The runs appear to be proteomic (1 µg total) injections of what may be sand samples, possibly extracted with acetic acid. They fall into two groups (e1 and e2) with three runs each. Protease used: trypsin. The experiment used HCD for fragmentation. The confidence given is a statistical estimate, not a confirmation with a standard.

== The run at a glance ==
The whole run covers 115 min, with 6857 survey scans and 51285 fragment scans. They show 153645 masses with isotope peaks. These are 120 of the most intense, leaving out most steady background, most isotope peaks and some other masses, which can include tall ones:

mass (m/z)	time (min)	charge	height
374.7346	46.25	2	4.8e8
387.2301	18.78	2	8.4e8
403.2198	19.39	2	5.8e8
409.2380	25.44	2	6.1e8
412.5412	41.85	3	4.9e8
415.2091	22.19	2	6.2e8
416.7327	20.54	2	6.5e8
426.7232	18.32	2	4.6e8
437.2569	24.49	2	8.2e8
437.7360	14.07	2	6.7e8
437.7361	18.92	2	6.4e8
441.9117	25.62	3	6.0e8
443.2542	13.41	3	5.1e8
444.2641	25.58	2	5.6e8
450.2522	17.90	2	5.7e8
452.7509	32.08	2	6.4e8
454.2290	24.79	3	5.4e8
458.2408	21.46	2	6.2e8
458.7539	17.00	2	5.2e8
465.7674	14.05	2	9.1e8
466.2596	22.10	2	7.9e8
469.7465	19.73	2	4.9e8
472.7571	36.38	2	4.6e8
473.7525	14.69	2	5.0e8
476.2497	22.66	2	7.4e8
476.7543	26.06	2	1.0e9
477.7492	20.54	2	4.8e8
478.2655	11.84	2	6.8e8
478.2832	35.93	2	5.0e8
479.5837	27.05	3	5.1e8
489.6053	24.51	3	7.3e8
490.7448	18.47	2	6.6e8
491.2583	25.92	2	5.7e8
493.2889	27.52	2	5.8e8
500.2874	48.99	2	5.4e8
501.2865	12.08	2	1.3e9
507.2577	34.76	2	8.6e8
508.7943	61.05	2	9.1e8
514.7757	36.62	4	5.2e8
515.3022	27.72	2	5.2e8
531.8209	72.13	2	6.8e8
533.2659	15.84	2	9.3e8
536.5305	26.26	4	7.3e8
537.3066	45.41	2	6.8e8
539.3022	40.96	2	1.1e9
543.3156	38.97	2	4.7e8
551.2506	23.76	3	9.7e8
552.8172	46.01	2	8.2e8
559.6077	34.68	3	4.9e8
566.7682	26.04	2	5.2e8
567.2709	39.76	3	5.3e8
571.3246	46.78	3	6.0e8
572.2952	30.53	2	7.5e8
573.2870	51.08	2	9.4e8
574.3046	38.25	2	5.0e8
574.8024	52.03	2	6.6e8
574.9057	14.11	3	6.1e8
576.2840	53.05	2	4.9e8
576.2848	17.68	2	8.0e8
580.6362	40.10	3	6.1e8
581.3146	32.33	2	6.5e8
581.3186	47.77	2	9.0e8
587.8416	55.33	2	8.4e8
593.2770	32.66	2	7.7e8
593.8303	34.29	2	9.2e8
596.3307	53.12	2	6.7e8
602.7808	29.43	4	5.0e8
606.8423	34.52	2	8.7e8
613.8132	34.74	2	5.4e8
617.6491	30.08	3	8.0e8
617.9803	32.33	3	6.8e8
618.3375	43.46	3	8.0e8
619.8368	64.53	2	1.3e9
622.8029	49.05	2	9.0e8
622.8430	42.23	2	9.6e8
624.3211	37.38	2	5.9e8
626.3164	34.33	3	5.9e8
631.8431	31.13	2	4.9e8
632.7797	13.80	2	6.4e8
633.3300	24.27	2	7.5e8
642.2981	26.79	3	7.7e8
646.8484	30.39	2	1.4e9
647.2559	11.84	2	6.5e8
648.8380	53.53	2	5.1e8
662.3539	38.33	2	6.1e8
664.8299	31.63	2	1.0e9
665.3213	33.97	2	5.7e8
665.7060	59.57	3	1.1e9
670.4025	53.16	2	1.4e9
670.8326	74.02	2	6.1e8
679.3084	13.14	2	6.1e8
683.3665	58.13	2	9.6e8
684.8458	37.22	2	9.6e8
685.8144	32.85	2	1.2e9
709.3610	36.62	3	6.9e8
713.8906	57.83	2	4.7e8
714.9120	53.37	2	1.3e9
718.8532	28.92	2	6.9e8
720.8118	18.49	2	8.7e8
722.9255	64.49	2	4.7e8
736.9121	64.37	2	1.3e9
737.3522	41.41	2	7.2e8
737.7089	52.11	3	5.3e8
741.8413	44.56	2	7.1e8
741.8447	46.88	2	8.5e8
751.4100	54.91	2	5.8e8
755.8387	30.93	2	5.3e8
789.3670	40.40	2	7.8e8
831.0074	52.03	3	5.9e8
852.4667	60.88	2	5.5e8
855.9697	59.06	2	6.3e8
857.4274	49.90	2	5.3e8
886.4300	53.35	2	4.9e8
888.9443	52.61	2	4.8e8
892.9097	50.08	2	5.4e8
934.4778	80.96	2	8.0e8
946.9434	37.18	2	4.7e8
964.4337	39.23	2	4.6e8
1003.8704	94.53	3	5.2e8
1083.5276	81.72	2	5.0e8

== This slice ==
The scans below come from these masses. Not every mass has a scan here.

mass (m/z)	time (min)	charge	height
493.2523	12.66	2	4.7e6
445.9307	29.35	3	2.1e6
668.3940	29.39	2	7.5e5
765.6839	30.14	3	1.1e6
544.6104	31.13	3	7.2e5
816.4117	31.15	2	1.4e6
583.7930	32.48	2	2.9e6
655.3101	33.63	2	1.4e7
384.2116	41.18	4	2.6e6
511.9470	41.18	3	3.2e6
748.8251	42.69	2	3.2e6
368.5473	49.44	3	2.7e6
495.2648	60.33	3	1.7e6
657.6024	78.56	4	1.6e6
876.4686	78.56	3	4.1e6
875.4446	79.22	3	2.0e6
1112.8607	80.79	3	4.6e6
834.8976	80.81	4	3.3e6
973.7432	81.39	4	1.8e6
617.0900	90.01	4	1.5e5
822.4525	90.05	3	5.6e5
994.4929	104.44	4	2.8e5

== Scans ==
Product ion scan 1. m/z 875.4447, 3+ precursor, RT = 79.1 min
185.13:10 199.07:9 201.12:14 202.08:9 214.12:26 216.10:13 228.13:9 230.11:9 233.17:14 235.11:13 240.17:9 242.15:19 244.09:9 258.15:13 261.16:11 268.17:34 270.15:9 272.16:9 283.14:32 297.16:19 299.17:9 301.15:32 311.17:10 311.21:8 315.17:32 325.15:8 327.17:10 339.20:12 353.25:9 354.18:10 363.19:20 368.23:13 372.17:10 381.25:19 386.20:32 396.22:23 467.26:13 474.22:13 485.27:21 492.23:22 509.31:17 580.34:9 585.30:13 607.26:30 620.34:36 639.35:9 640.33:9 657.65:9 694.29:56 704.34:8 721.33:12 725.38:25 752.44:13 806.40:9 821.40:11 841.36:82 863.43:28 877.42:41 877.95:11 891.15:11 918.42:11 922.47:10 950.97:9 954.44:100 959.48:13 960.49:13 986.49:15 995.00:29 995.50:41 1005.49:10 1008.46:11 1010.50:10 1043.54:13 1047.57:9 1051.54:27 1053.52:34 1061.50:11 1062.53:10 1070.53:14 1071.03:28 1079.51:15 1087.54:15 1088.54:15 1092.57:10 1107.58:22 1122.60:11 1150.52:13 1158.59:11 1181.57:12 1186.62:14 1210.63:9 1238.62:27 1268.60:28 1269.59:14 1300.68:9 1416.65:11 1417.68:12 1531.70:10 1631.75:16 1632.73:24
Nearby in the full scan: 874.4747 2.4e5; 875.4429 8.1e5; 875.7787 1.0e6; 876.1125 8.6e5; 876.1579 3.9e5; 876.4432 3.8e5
Marked peaks:
363.19,y3
492.23,y4
607.26,y5
694.29,y6
841.36,y7
954.44,y8
1053.52,y9
1181.57,y10
1268.60,y11
1631.75,y14
1070.53,y19²⁺
214.12,b2
301.15,b3
485.27,b5
639.35,b7
752.44,b8
258.15,y2-H2O
474.22,y4-H2O
283.14,b3-H2O
396.22,b4-H2O
467.26,b5-H2O
268.17,internal PGI
272.16,internal SIA
297.16,internal NSI-H2O
315.17,internal NSI
339.20,internal IAPG
381.25,internal PGII
1071.03,y19²⁺ M+1
Assignment: VNSIAPGIIQTDFSQVLFSDESEK
Probability: 99%

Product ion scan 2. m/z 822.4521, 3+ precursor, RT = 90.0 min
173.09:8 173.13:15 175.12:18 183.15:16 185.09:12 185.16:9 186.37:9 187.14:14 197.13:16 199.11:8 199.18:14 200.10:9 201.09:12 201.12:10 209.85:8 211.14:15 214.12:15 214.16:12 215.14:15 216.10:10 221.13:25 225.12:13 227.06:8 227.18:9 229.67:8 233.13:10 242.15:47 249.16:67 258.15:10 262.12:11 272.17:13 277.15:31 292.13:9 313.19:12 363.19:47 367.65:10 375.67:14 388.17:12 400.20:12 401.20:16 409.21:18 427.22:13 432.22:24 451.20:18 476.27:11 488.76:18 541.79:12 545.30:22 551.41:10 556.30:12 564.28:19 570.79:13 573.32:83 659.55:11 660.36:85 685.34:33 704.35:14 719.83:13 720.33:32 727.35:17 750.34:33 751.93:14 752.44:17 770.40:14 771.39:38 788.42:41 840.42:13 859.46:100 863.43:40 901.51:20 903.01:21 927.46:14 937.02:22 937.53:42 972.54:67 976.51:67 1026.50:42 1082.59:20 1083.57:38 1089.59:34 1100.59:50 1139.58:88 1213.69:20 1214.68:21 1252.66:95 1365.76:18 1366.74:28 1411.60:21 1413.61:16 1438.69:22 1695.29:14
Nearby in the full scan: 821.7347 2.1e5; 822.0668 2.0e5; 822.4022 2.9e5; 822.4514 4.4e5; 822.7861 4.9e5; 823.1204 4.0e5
Marked peaks:
363.19,y3
476.27,y4
573.32,y5
660.36,y6
788.42,y7
859.46,y8
972.54,y9
1100.59,y10
1213.69,y11
277.15,b2
727.35,b6
840.42,b7
1026.50,b9
1139.58,b10
1252.66,b11
1365.76,b12
258.15,y2-H2O
173.09,y3-H2O²⁺
556.30,y5-NH3
770.40,y7-H2O
771.39,y7-NH3
1082.59,y10-H2O
1083.57,y10-NH3
541.79,y10-H2O²⁺
249.16,a2
173.13,internal LS-CO
183.15,internal PL-CO
185.09,internal PS
199.18,internal LL-CO
201.12,internal LS
211.14,internal PL
214.16,internal IQ-CO
216.10,internal QS
227.18,internal LL
242.15,internal IQ
313.19,internal QLA
427.22,internal PLSE
451.20,internal PSEH
564.28,internal PSEHI
Assignment: LYPSEHIADLLIQLAQSPLSEK
Probability: 99%

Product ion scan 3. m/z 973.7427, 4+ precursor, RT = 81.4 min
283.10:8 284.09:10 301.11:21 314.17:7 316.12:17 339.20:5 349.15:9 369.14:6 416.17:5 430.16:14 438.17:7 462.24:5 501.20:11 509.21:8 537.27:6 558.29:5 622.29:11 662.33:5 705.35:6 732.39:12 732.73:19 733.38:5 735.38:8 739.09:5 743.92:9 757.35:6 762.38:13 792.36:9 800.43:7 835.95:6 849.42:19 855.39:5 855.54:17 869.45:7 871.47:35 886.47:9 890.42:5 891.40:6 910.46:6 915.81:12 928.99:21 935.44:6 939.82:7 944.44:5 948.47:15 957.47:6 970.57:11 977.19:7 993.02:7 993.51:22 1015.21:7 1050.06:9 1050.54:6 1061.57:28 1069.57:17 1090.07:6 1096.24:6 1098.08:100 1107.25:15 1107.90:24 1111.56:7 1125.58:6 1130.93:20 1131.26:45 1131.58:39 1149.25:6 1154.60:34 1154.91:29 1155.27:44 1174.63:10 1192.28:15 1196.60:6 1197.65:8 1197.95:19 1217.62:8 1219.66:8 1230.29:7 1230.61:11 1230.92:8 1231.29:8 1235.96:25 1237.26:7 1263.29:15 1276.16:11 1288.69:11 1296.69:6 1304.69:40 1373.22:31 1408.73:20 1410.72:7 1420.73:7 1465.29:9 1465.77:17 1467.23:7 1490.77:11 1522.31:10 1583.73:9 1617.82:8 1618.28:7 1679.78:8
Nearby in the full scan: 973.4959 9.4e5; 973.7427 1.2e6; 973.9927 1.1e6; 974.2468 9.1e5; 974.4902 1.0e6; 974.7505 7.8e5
Marked peaks:
855.54,y7
970.57,y8
800.43,y13²⁺
835.95,y14²⁺
871.47,y15²⁺
928.99,y16²⁺
993.02,y17²⁺
1098.08,y19²⁺
732.39,y19³⁺
1276.16,y22²⁺
1304.69,y23²⁺
1373.22,y24²⁺
915.81,y24³⁺
1408.73,y25²⁺
1465.29,y26²⁺
977.19,y26³⁺
1107.25,y29³⁺
1130.93,y30³⁺
1235.96,y33³⁺
301.11,b3
430.16,b4
501.20,b5
1583.73,b15
792.36,b15²⁺
283.10,b3-H2O
284.09,b3-NH3
1679.78,b16-NH3
316.12,internal ADE
339.20,internal PLQ
349.15,internal ANY
438.17,internal HGNE
462.24,internal ANYL
732.73,y19³⁺ M+1
1131.26,y30³⁺ M+1
Assignment: NADEAANYLLAHGNEIPLQDAANPFRDDLLNQVLR picked at isotope +1
Probability: 98%

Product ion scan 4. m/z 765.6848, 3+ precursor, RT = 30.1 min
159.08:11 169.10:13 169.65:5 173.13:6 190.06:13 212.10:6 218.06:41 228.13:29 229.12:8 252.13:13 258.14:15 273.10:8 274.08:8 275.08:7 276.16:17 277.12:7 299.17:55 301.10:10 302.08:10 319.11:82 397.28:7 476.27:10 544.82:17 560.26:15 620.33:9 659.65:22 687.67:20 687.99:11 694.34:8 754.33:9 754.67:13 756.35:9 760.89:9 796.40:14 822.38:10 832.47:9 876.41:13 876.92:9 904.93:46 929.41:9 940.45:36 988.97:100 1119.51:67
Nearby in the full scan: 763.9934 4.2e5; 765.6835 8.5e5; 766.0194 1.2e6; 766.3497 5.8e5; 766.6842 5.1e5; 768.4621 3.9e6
Marked peaks:
276.16,y2
476.27,y4
620.33,y6
760.89,y14²⁺
796.40,y15²⁺
876.41,y16²⁺
904.93,y17²⁺
940.45,y18²⁺
988.97,y19²⁺
659.65,y19³⁺
218.06,b2
319.11,b3
258.14,y2-H2O
301.10,b3-H2O
190.06,a2
159.08,internal GT
169.10,internal PA
229.12,internal VE
Assignment: C[Carbamidomethyl]GTPAGC[Carbamidomethyl]AMVRPSGC[Carbamidomethyl]IGSTVEK
Probability: 90%

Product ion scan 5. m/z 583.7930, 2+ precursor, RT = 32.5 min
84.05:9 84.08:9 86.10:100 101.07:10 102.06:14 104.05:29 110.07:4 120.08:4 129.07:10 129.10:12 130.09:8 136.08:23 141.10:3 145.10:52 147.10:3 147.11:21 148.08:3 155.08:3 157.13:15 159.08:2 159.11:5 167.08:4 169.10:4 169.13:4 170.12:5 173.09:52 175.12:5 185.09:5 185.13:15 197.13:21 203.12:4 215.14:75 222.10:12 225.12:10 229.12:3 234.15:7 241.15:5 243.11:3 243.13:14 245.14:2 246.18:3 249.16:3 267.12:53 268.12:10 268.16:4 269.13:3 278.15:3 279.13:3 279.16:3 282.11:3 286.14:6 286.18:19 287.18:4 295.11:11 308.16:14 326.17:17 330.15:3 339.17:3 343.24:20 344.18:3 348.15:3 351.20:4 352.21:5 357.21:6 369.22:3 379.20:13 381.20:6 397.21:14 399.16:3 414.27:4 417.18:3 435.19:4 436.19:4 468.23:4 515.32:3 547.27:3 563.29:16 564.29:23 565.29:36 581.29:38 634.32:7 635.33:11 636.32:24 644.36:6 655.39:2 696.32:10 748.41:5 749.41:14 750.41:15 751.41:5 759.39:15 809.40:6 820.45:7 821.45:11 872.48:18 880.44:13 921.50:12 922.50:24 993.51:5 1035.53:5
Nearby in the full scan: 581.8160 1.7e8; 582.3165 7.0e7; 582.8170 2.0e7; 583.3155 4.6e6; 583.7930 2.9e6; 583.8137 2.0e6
Marked peaks:
147.11,y1
246.18,y2
343.24,y3
414.27,y4
515.32,y5
644.36,y6
759.39,y7
872.48,y8
1035.53,y9
295.11,b2
129.10,y1-H2O
130.09,y1-NH3
249.16,y5-H2O²⁺
267.12,a2
268.16,internal APV
369.22,internal TAPV
84.05,E-H2O immonium
84.08,K-NH3 immonium
86.10,L/I immonium
102.06,E immonium
104.05,M immonium
136.08,Y immonium
Assignment: MYLDETAPVK
Probability: 99%

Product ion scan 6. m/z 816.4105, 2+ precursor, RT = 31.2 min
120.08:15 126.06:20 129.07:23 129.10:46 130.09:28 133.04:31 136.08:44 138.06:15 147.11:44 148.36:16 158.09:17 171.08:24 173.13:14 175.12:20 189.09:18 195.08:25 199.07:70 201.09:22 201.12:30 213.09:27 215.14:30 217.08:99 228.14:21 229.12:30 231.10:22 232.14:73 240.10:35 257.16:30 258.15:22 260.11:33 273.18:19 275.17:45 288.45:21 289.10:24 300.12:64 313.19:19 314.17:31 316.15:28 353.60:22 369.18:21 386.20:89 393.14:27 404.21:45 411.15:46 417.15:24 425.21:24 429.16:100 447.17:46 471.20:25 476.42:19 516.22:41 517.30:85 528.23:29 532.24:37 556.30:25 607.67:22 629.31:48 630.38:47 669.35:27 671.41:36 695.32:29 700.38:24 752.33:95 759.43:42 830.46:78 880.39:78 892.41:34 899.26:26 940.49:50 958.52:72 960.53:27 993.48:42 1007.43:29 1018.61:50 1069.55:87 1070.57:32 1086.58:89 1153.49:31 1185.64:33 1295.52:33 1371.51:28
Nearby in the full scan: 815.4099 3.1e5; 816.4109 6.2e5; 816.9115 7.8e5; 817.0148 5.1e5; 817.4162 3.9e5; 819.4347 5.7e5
Marked peaks:
147.11,y1
275.17,y2
404.21,y3
517.30,y4
630.38,y5
759.43,y6
830.46,y7
958.52,y8
1086.58,y9
1185.64,y10
231.10,b2
447.17,b4
129.10,y1-H2O
130.09,y1-NH3
257.16,y2-H2O
258.15,y2-NH3
386.20,y3-H2O
1069.55,y9-NH3
213.09,b2-H2O
300.12,b3-H2O
429.16,b4-H2O
528.23,b5-H2O
314.17,internal AEI
316.15,internal SEV
Assignment: ETSEVQQAEIIEQK
Probability: 99%

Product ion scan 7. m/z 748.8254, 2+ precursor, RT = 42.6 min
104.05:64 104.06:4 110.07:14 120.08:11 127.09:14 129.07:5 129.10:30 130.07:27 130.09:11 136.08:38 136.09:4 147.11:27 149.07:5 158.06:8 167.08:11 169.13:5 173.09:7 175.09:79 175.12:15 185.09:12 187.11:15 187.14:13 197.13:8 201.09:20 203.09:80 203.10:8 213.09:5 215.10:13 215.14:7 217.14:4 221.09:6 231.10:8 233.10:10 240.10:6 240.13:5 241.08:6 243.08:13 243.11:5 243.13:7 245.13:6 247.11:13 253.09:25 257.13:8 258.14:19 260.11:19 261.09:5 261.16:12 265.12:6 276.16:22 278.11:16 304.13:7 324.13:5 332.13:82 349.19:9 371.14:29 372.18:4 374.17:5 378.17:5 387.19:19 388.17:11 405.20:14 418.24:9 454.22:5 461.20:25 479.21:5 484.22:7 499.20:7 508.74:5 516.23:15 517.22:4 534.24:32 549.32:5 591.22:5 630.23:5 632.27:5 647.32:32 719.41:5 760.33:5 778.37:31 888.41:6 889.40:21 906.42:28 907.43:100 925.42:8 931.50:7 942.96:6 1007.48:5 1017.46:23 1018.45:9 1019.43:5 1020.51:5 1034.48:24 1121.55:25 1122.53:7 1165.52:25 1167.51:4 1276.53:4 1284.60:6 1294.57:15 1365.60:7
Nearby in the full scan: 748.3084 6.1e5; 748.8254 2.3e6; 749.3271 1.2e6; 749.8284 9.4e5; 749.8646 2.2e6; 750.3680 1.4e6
Marked peaks:
147.11,y1
276.16,y2
405.20,y3
534.24,y4
647.32,y5
778.37,y6
906.42,y7
1034.48,y8
1165.52,y9
1294.57,y10
1365.60,y11
203.09,b2
332.13,b3
591.22,b5
129.10,y1-H2O
130.09,y1-NH3
258.14,y2-H2O
387.19,y3-H2O
516.23,y4-H2O
517.22,y4-NH3
888.41,y7-H2O
889.40,y7-NH3
1017.46,y8-NH3
508.74,y8-H2O²⁺
175.09,a2
304.13,a3
173.09,internal AE-CO
201.09,internal AE
215.14,internal LE-CO
217.14,internal ML-CO
233.10,internal EM-CO
243.08,internal EM-H2O
243.13,internal LE
245.13,internal ML
257.13,internal QQ
260.11,internal MQ
261.09,internal EM
374.17,internal MLE
388.17,internal MQQ
104.05,M immonium
Assignment: MAEMQQMLEEEK
Probability: 99%

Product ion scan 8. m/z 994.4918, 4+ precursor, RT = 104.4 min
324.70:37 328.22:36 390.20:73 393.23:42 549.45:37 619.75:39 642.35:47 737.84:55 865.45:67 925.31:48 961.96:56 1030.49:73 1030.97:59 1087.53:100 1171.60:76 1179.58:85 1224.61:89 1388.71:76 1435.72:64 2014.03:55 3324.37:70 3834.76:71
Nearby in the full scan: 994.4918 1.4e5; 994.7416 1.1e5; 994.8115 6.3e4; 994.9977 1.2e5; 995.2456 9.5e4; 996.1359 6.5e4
Marked peaks:
390.20,y4
1224.61,y12
1030.97,y19²⁺
1087.53,y20²⁺
1179.58,y22²⁺
1435.72,y27²⁺
328.22,b3
Assignment: TIIETTGC[Carbamidomethyl]TQAQAEIALLDTDNN[Deamidated]LYGAIDHILDAGDK
Probability: 25%
Also possible: TIIETTGC[Carbamidomethyl]TQAQAEIALLDTDN[Deamidated]NLYGAIDHILDAGDK 25%
Same sequence; the site is what is uncertain.

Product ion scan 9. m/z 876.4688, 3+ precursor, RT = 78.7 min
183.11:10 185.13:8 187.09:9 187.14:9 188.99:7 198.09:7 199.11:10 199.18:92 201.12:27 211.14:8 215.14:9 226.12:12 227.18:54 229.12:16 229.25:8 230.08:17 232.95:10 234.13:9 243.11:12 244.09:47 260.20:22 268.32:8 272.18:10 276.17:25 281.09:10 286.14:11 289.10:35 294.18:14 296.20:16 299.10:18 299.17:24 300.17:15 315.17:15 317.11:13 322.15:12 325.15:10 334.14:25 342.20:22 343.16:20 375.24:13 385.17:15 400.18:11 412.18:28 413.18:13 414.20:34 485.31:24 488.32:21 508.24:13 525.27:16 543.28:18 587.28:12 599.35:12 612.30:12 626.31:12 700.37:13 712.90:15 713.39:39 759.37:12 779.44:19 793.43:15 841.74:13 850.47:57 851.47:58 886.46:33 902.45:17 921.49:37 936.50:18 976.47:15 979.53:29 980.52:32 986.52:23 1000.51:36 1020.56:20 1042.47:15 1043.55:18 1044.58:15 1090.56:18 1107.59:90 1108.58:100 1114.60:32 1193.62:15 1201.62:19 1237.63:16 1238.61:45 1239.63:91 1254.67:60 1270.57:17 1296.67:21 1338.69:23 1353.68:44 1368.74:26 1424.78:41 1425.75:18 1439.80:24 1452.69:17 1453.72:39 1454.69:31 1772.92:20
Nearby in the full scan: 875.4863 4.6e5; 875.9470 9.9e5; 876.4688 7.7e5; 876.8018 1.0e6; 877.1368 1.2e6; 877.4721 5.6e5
Marked peaks:
260.20,y2
485.31,y4
599.35,y5
713.39,y6
921.49,y8
1020.56,y9
1107.59,y10
1254.67,y11
793.43,y14²⁺
886.46,y16²⁺
986.52,y18²⁺
227.18,b2
342.20,b3
543.28,b5
1090.56,y10-NH3
1237.63,y11-NH3
525.27,b5-H2O
199.18,a2
286.14,internal VAD
299.10,internal DNS-H2O
315.17,internal NSL
317.11,internal DNS
334.14,internal ADF
343.16,internal LDN
Assignment: ILDNSLTVADFAIFSVAHNNPQLK
Probability: 99%
Apparently also in the isolation window: GIQDVMQEAQYLVTR (2+), giving y2 276.17, b3 299.17, y3 375.24, b4 414.20, y4 488.32, y6 779.44, y8 979.53, y10 1238.61

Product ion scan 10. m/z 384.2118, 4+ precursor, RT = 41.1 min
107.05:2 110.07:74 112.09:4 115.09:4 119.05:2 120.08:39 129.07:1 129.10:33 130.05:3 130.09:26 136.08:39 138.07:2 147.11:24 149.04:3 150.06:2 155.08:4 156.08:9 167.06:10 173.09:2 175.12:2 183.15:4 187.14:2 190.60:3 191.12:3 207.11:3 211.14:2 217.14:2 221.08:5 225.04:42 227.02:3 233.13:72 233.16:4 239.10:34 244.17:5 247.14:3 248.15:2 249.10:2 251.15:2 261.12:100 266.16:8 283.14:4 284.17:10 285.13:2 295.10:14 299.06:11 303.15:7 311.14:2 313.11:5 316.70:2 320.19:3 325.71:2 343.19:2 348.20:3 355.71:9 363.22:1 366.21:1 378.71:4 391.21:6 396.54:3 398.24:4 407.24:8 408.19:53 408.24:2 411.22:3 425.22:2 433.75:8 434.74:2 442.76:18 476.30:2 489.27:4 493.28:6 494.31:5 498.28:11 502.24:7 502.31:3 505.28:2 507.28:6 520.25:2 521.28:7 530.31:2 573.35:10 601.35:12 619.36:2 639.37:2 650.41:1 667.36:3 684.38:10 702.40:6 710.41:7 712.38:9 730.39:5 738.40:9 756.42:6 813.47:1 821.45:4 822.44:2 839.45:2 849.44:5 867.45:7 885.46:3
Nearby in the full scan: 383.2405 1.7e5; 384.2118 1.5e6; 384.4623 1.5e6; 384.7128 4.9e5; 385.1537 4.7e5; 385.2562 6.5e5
Marked peaks:
147.11,y1
284.17,y2
494.31,y4
650.41,y5
325.71,y5²⁺
813.47,y6
407.24,y6²⁺
442.76,y7²⁺
507.28,y8²⁺
261.12,b2
408.19,b3
521.28,b4
129.10,y1-H2O
130.09,y1-NH3
266.16,y2-H2O
498.28,y8-H2O²⁺
233.13,a2
493.28,a4
183.15,internal PL-CO
211.14,internal PL
251.15,internal LH
283.14,internal YF-CO
311.14,internal YF
348.20,internal PLH
391.21,internal AYR
520.25,internal EAYR
530.31,internal YRPL
110.07,H immonium
112.09,R-NH3 immonium
120.08,F immonium
136.08,Y immonium
Assignment: PYFLEAYRPLHK
Probability: 99%

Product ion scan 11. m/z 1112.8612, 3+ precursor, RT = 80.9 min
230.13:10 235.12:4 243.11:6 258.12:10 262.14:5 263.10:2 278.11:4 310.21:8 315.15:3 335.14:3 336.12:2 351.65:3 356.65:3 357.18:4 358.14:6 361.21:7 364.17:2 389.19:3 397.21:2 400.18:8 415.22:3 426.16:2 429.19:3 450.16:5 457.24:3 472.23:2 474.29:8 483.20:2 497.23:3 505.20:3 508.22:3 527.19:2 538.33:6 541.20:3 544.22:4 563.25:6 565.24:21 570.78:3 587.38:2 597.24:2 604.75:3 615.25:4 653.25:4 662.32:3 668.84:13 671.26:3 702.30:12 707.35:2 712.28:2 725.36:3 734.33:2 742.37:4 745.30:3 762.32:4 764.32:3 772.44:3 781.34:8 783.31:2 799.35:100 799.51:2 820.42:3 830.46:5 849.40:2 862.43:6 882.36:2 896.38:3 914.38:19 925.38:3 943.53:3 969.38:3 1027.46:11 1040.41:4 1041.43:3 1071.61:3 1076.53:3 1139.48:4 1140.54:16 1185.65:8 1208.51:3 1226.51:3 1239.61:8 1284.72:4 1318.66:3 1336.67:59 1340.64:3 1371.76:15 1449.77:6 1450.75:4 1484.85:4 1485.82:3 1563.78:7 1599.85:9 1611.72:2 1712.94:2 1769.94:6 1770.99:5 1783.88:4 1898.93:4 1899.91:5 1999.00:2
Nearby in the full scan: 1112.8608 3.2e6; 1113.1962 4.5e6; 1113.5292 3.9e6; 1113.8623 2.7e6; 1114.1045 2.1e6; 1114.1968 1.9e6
Marked peaks:
364.17,y3
508.22,y5
565.24,y6
702.30,y7
351.65,y7²⁺
799.35,y8
400.18,y8²⁺
914.38,y9
1027.46,y10
1140.54,y11
570.78,y11²⁺
1239.61,y12
1336.67,y13
668.84,y13²⁺
1449.77,y14
1563.78,y15
1783.88,y17
258.12,b2
315.15,b3
615.25,b6
762.32,b7
925.38,b8
1040.41,b9
1139.48,b10
1226.51,b11
781.34,y8-H2O
896.38,y9-H2O
1318.66,y13-H2O
483.20,b5-NH3
597.24,b6-H2O
745.30,b7-NH3
1208.51,b11-H2O
230.13,a2
235.12,internal PH
243.11,internal GGQ
263.10,internal DF
278.11,internal YN
310.21,internal LPV
335.14,internal GYN
336.12,internal DGY
358.14,internal GGQD
415.22,internal DVSL
426.16,internal DFY
429.19,internal WGGQ
450.16,internal DGYN
538.33,internal PVLID
541.20,internal DFYD
Assignment: AWGGQDFYDVSLVDGYNLPVLIDPHGGSGC[Carbamidomethyl]K
Probability: 99%
Apparently also in the isolation window: TIGNAGLDISVNQLNEIIVDK (2+), giving y2 262.14, y3 361.21, b5 457.24, y4 474.29, y5 587.38, b8 742.37, y7 830.46, y9 1071.61, y10 1185.65, y11 1284.72, y12 1371.76, y14 1599.85, y15 1712.94

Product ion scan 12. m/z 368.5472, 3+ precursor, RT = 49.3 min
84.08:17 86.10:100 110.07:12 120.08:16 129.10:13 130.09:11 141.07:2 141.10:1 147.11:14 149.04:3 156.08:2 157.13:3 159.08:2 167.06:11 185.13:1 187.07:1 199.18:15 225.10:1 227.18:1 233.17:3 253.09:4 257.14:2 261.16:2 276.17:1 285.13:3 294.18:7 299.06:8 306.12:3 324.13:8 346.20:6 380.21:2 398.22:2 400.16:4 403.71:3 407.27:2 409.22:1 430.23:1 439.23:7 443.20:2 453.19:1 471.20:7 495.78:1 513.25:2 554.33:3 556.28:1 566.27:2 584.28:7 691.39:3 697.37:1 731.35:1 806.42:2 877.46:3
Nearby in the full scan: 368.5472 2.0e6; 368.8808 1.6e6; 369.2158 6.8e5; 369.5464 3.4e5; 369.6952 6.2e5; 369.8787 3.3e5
Marked peaks:
147.11,y1
294.18,y2
407.27,y3
554.33,y4
691.39,y5
346.20,y5²⁺
806.42,y6
403.71,y6²⁺
877.46,y7
439.23,y7²⁺
495.78,y8²⁺
227.18,b2
697.37,b6
129.10,y1-H2O
130.09,y1-NH3
276.17,y2-H2O
430.23,y7-H2O²⁺
199.18,a2
157.13,internal IA-CO
159.08,internal AD-CO
185.13,internal IA
187.07,internal AD
225.10,internal DH-CO
233.17,internal FL-CO
253.09,internal DH
257.14,internal HF-CO
261.16,internal FL
285.13,internal HF
324.13,internal ADH
398.22,internal HFL
400.16,internal DHF
471.20,internal ADHF
513.25,internal DHFL
84.08,K-NH3 immonium
86.10,L/I immonium
110.07,H immonium
120.08,F immonium
Assignment: LIADHFLFK
Probability: 99%

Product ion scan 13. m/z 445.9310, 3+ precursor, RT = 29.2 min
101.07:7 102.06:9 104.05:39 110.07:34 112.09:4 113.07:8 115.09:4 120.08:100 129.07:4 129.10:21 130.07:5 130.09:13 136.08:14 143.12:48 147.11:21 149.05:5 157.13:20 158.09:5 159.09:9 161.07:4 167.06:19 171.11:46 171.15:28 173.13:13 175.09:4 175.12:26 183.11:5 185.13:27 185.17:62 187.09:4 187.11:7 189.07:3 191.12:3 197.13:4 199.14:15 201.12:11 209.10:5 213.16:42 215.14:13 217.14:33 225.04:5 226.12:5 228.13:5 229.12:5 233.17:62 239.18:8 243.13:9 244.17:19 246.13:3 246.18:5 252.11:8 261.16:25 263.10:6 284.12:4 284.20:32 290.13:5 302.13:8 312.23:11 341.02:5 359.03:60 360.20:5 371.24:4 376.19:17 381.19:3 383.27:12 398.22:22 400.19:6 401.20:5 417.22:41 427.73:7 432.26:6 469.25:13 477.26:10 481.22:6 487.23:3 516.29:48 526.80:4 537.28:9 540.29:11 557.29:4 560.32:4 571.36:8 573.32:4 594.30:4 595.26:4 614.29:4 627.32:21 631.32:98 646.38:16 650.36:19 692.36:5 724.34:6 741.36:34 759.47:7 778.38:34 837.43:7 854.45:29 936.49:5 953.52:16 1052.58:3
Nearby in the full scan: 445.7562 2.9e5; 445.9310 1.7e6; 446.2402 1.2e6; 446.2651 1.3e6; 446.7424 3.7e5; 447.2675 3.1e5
Marked peaks:
147.11,y1
261.16,y2
398.22,y3
469.25,y4
540.29,y5
627.32,y6
741.36,y7
854.45,y8
427.73,y8²⁺
953.52,y9
477.26,y9²⁺
526.80,y10²⁺
171.11,b2
284.20,b3
383.27,b4
129.10,y1-H2O
130.09,y1-NH3
381.19,y3-NH3
724.34,y7-NH3
837.43,y8-NH3
936.49,y9-NH3
143.12,a2
312.23,internal LVV
110.07,H immonium
Assignment: VALVVLNSAAHNK
Probability: 99%

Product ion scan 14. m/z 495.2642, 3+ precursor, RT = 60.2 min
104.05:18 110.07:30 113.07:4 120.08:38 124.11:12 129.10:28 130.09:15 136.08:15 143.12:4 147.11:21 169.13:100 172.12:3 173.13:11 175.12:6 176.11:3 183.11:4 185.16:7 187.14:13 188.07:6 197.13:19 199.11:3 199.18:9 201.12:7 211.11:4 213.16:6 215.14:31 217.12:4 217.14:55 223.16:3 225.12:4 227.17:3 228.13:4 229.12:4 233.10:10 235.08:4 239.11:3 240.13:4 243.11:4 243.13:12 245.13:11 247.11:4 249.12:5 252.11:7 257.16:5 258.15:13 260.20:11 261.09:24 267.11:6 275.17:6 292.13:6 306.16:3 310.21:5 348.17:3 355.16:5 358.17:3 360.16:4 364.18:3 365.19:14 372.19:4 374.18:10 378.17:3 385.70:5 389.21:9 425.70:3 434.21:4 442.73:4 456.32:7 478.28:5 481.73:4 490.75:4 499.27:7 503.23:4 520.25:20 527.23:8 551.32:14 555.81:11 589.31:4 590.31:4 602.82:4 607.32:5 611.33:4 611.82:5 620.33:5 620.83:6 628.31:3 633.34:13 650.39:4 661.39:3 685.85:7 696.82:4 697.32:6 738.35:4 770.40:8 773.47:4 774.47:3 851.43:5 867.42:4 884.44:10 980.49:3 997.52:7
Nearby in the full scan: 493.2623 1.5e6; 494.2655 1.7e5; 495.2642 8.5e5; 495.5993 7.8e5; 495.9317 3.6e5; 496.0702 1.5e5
Marked peaks:
147.11,y1
275.17,y2
389.21,y3
520.25,y4
633.34,y5
770.40,y6
385.70,y6²⁺
884.44,y7
442.73,y7²⁺
997.52,y8
499.27,y8²⁺
555.81,y9²⁺
620.33,y10²⁺
685.85,y11²⁺
245.13,b2
374.18,b3
851.43,b7
129.10,y1-H2O
130.09,y1-NH3
257.16,y2-H2O
258.15,y2-NH3
372.19,y3-NH3
503.23,y4-NH3
867.42,y7-NH3
434.21,y7-NH3²⁺
980.49,y8-NH3
490.75,y8-NH3²⁺
611.33,y10-H2O²⁺
611.82,y10-NH3²⁺
217.14,a2
365.19,internal LNH
478.28,internal LLNH
104.05,M immonium
110.07,H immonium
620.83,y10²⁺ M+1
Assignment: LMELLNHIMNQK
Probability: 99%

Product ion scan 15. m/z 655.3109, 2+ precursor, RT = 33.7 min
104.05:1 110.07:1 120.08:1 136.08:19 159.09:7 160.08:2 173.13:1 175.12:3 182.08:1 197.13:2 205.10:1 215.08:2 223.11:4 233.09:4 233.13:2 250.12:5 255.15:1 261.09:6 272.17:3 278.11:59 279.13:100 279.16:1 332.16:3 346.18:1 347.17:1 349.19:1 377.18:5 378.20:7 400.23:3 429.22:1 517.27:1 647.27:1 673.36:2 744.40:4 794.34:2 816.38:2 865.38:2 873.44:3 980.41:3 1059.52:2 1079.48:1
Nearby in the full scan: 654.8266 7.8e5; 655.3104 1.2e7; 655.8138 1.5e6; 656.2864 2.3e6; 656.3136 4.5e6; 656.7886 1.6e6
Marked peaks:
175.12,y1
272.17,y2
673.36,y6
744.40,y7
873.44,y8
1059.52,y9
255.15,y2-NH3
233.09,b2-H2O
223.11,a2
136.08,Y immonium
159.09,W immonium
Assignment: SYWEASNTVPR
Probability: 99%

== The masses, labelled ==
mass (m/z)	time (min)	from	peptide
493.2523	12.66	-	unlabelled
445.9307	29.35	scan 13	VALVVLNSAAHNK
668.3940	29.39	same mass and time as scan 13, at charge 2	VALVVLNSAAHNK
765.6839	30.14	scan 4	C[Carbamidomethyl]GTPAGC[Carbamidomethyl]AMVRPSGC[Carbamidomethyl]IGSTVEK
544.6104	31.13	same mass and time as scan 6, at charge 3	ETSEVQQAEIIEQK
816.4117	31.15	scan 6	ETSEVQQAEIIEQK
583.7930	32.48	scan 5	MYLDETAPVK
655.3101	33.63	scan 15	SYWEASNTVPR
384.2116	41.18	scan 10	PYFLEAYRPLHK
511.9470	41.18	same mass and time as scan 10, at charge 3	PYFLEAYRPLHK
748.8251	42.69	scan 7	MAEMQQMLEEEK
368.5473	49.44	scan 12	LIADHFLFK
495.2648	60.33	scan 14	LMELLNHIMNQK
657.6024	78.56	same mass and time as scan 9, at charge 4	ILDNSLTVADFAIFSVAHNNPQLK
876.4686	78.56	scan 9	ILDNSLTVADFAIFSVAHNNPQLK
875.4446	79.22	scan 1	VNSIAPGIIQTDFSQVLFSDESEK
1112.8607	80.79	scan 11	AWGGQDFYDVSLVDGYNLPVLIDPHGGSGC[Carbamidomethyl]K
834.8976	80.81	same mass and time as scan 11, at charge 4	AWGGQDFYDVSLVDGYNLPVLIDPHGGSGC[Carbamidomethyl]K
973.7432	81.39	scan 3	NADEAANYLLAHGNEIPLQDAANPFRDDLLNQVLR picked at isotope +1
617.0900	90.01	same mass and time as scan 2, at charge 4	LYPSEHIADLLIQLAQSPLSEK
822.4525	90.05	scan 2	LYPSEHIADLLIQLAQSPLSEK
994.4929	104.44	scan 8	TIIETTGC[Carbamidomethyl]TQAQAEIALLDTDNN[Deamidated]LYGAIDHILDAGDK (only a guess)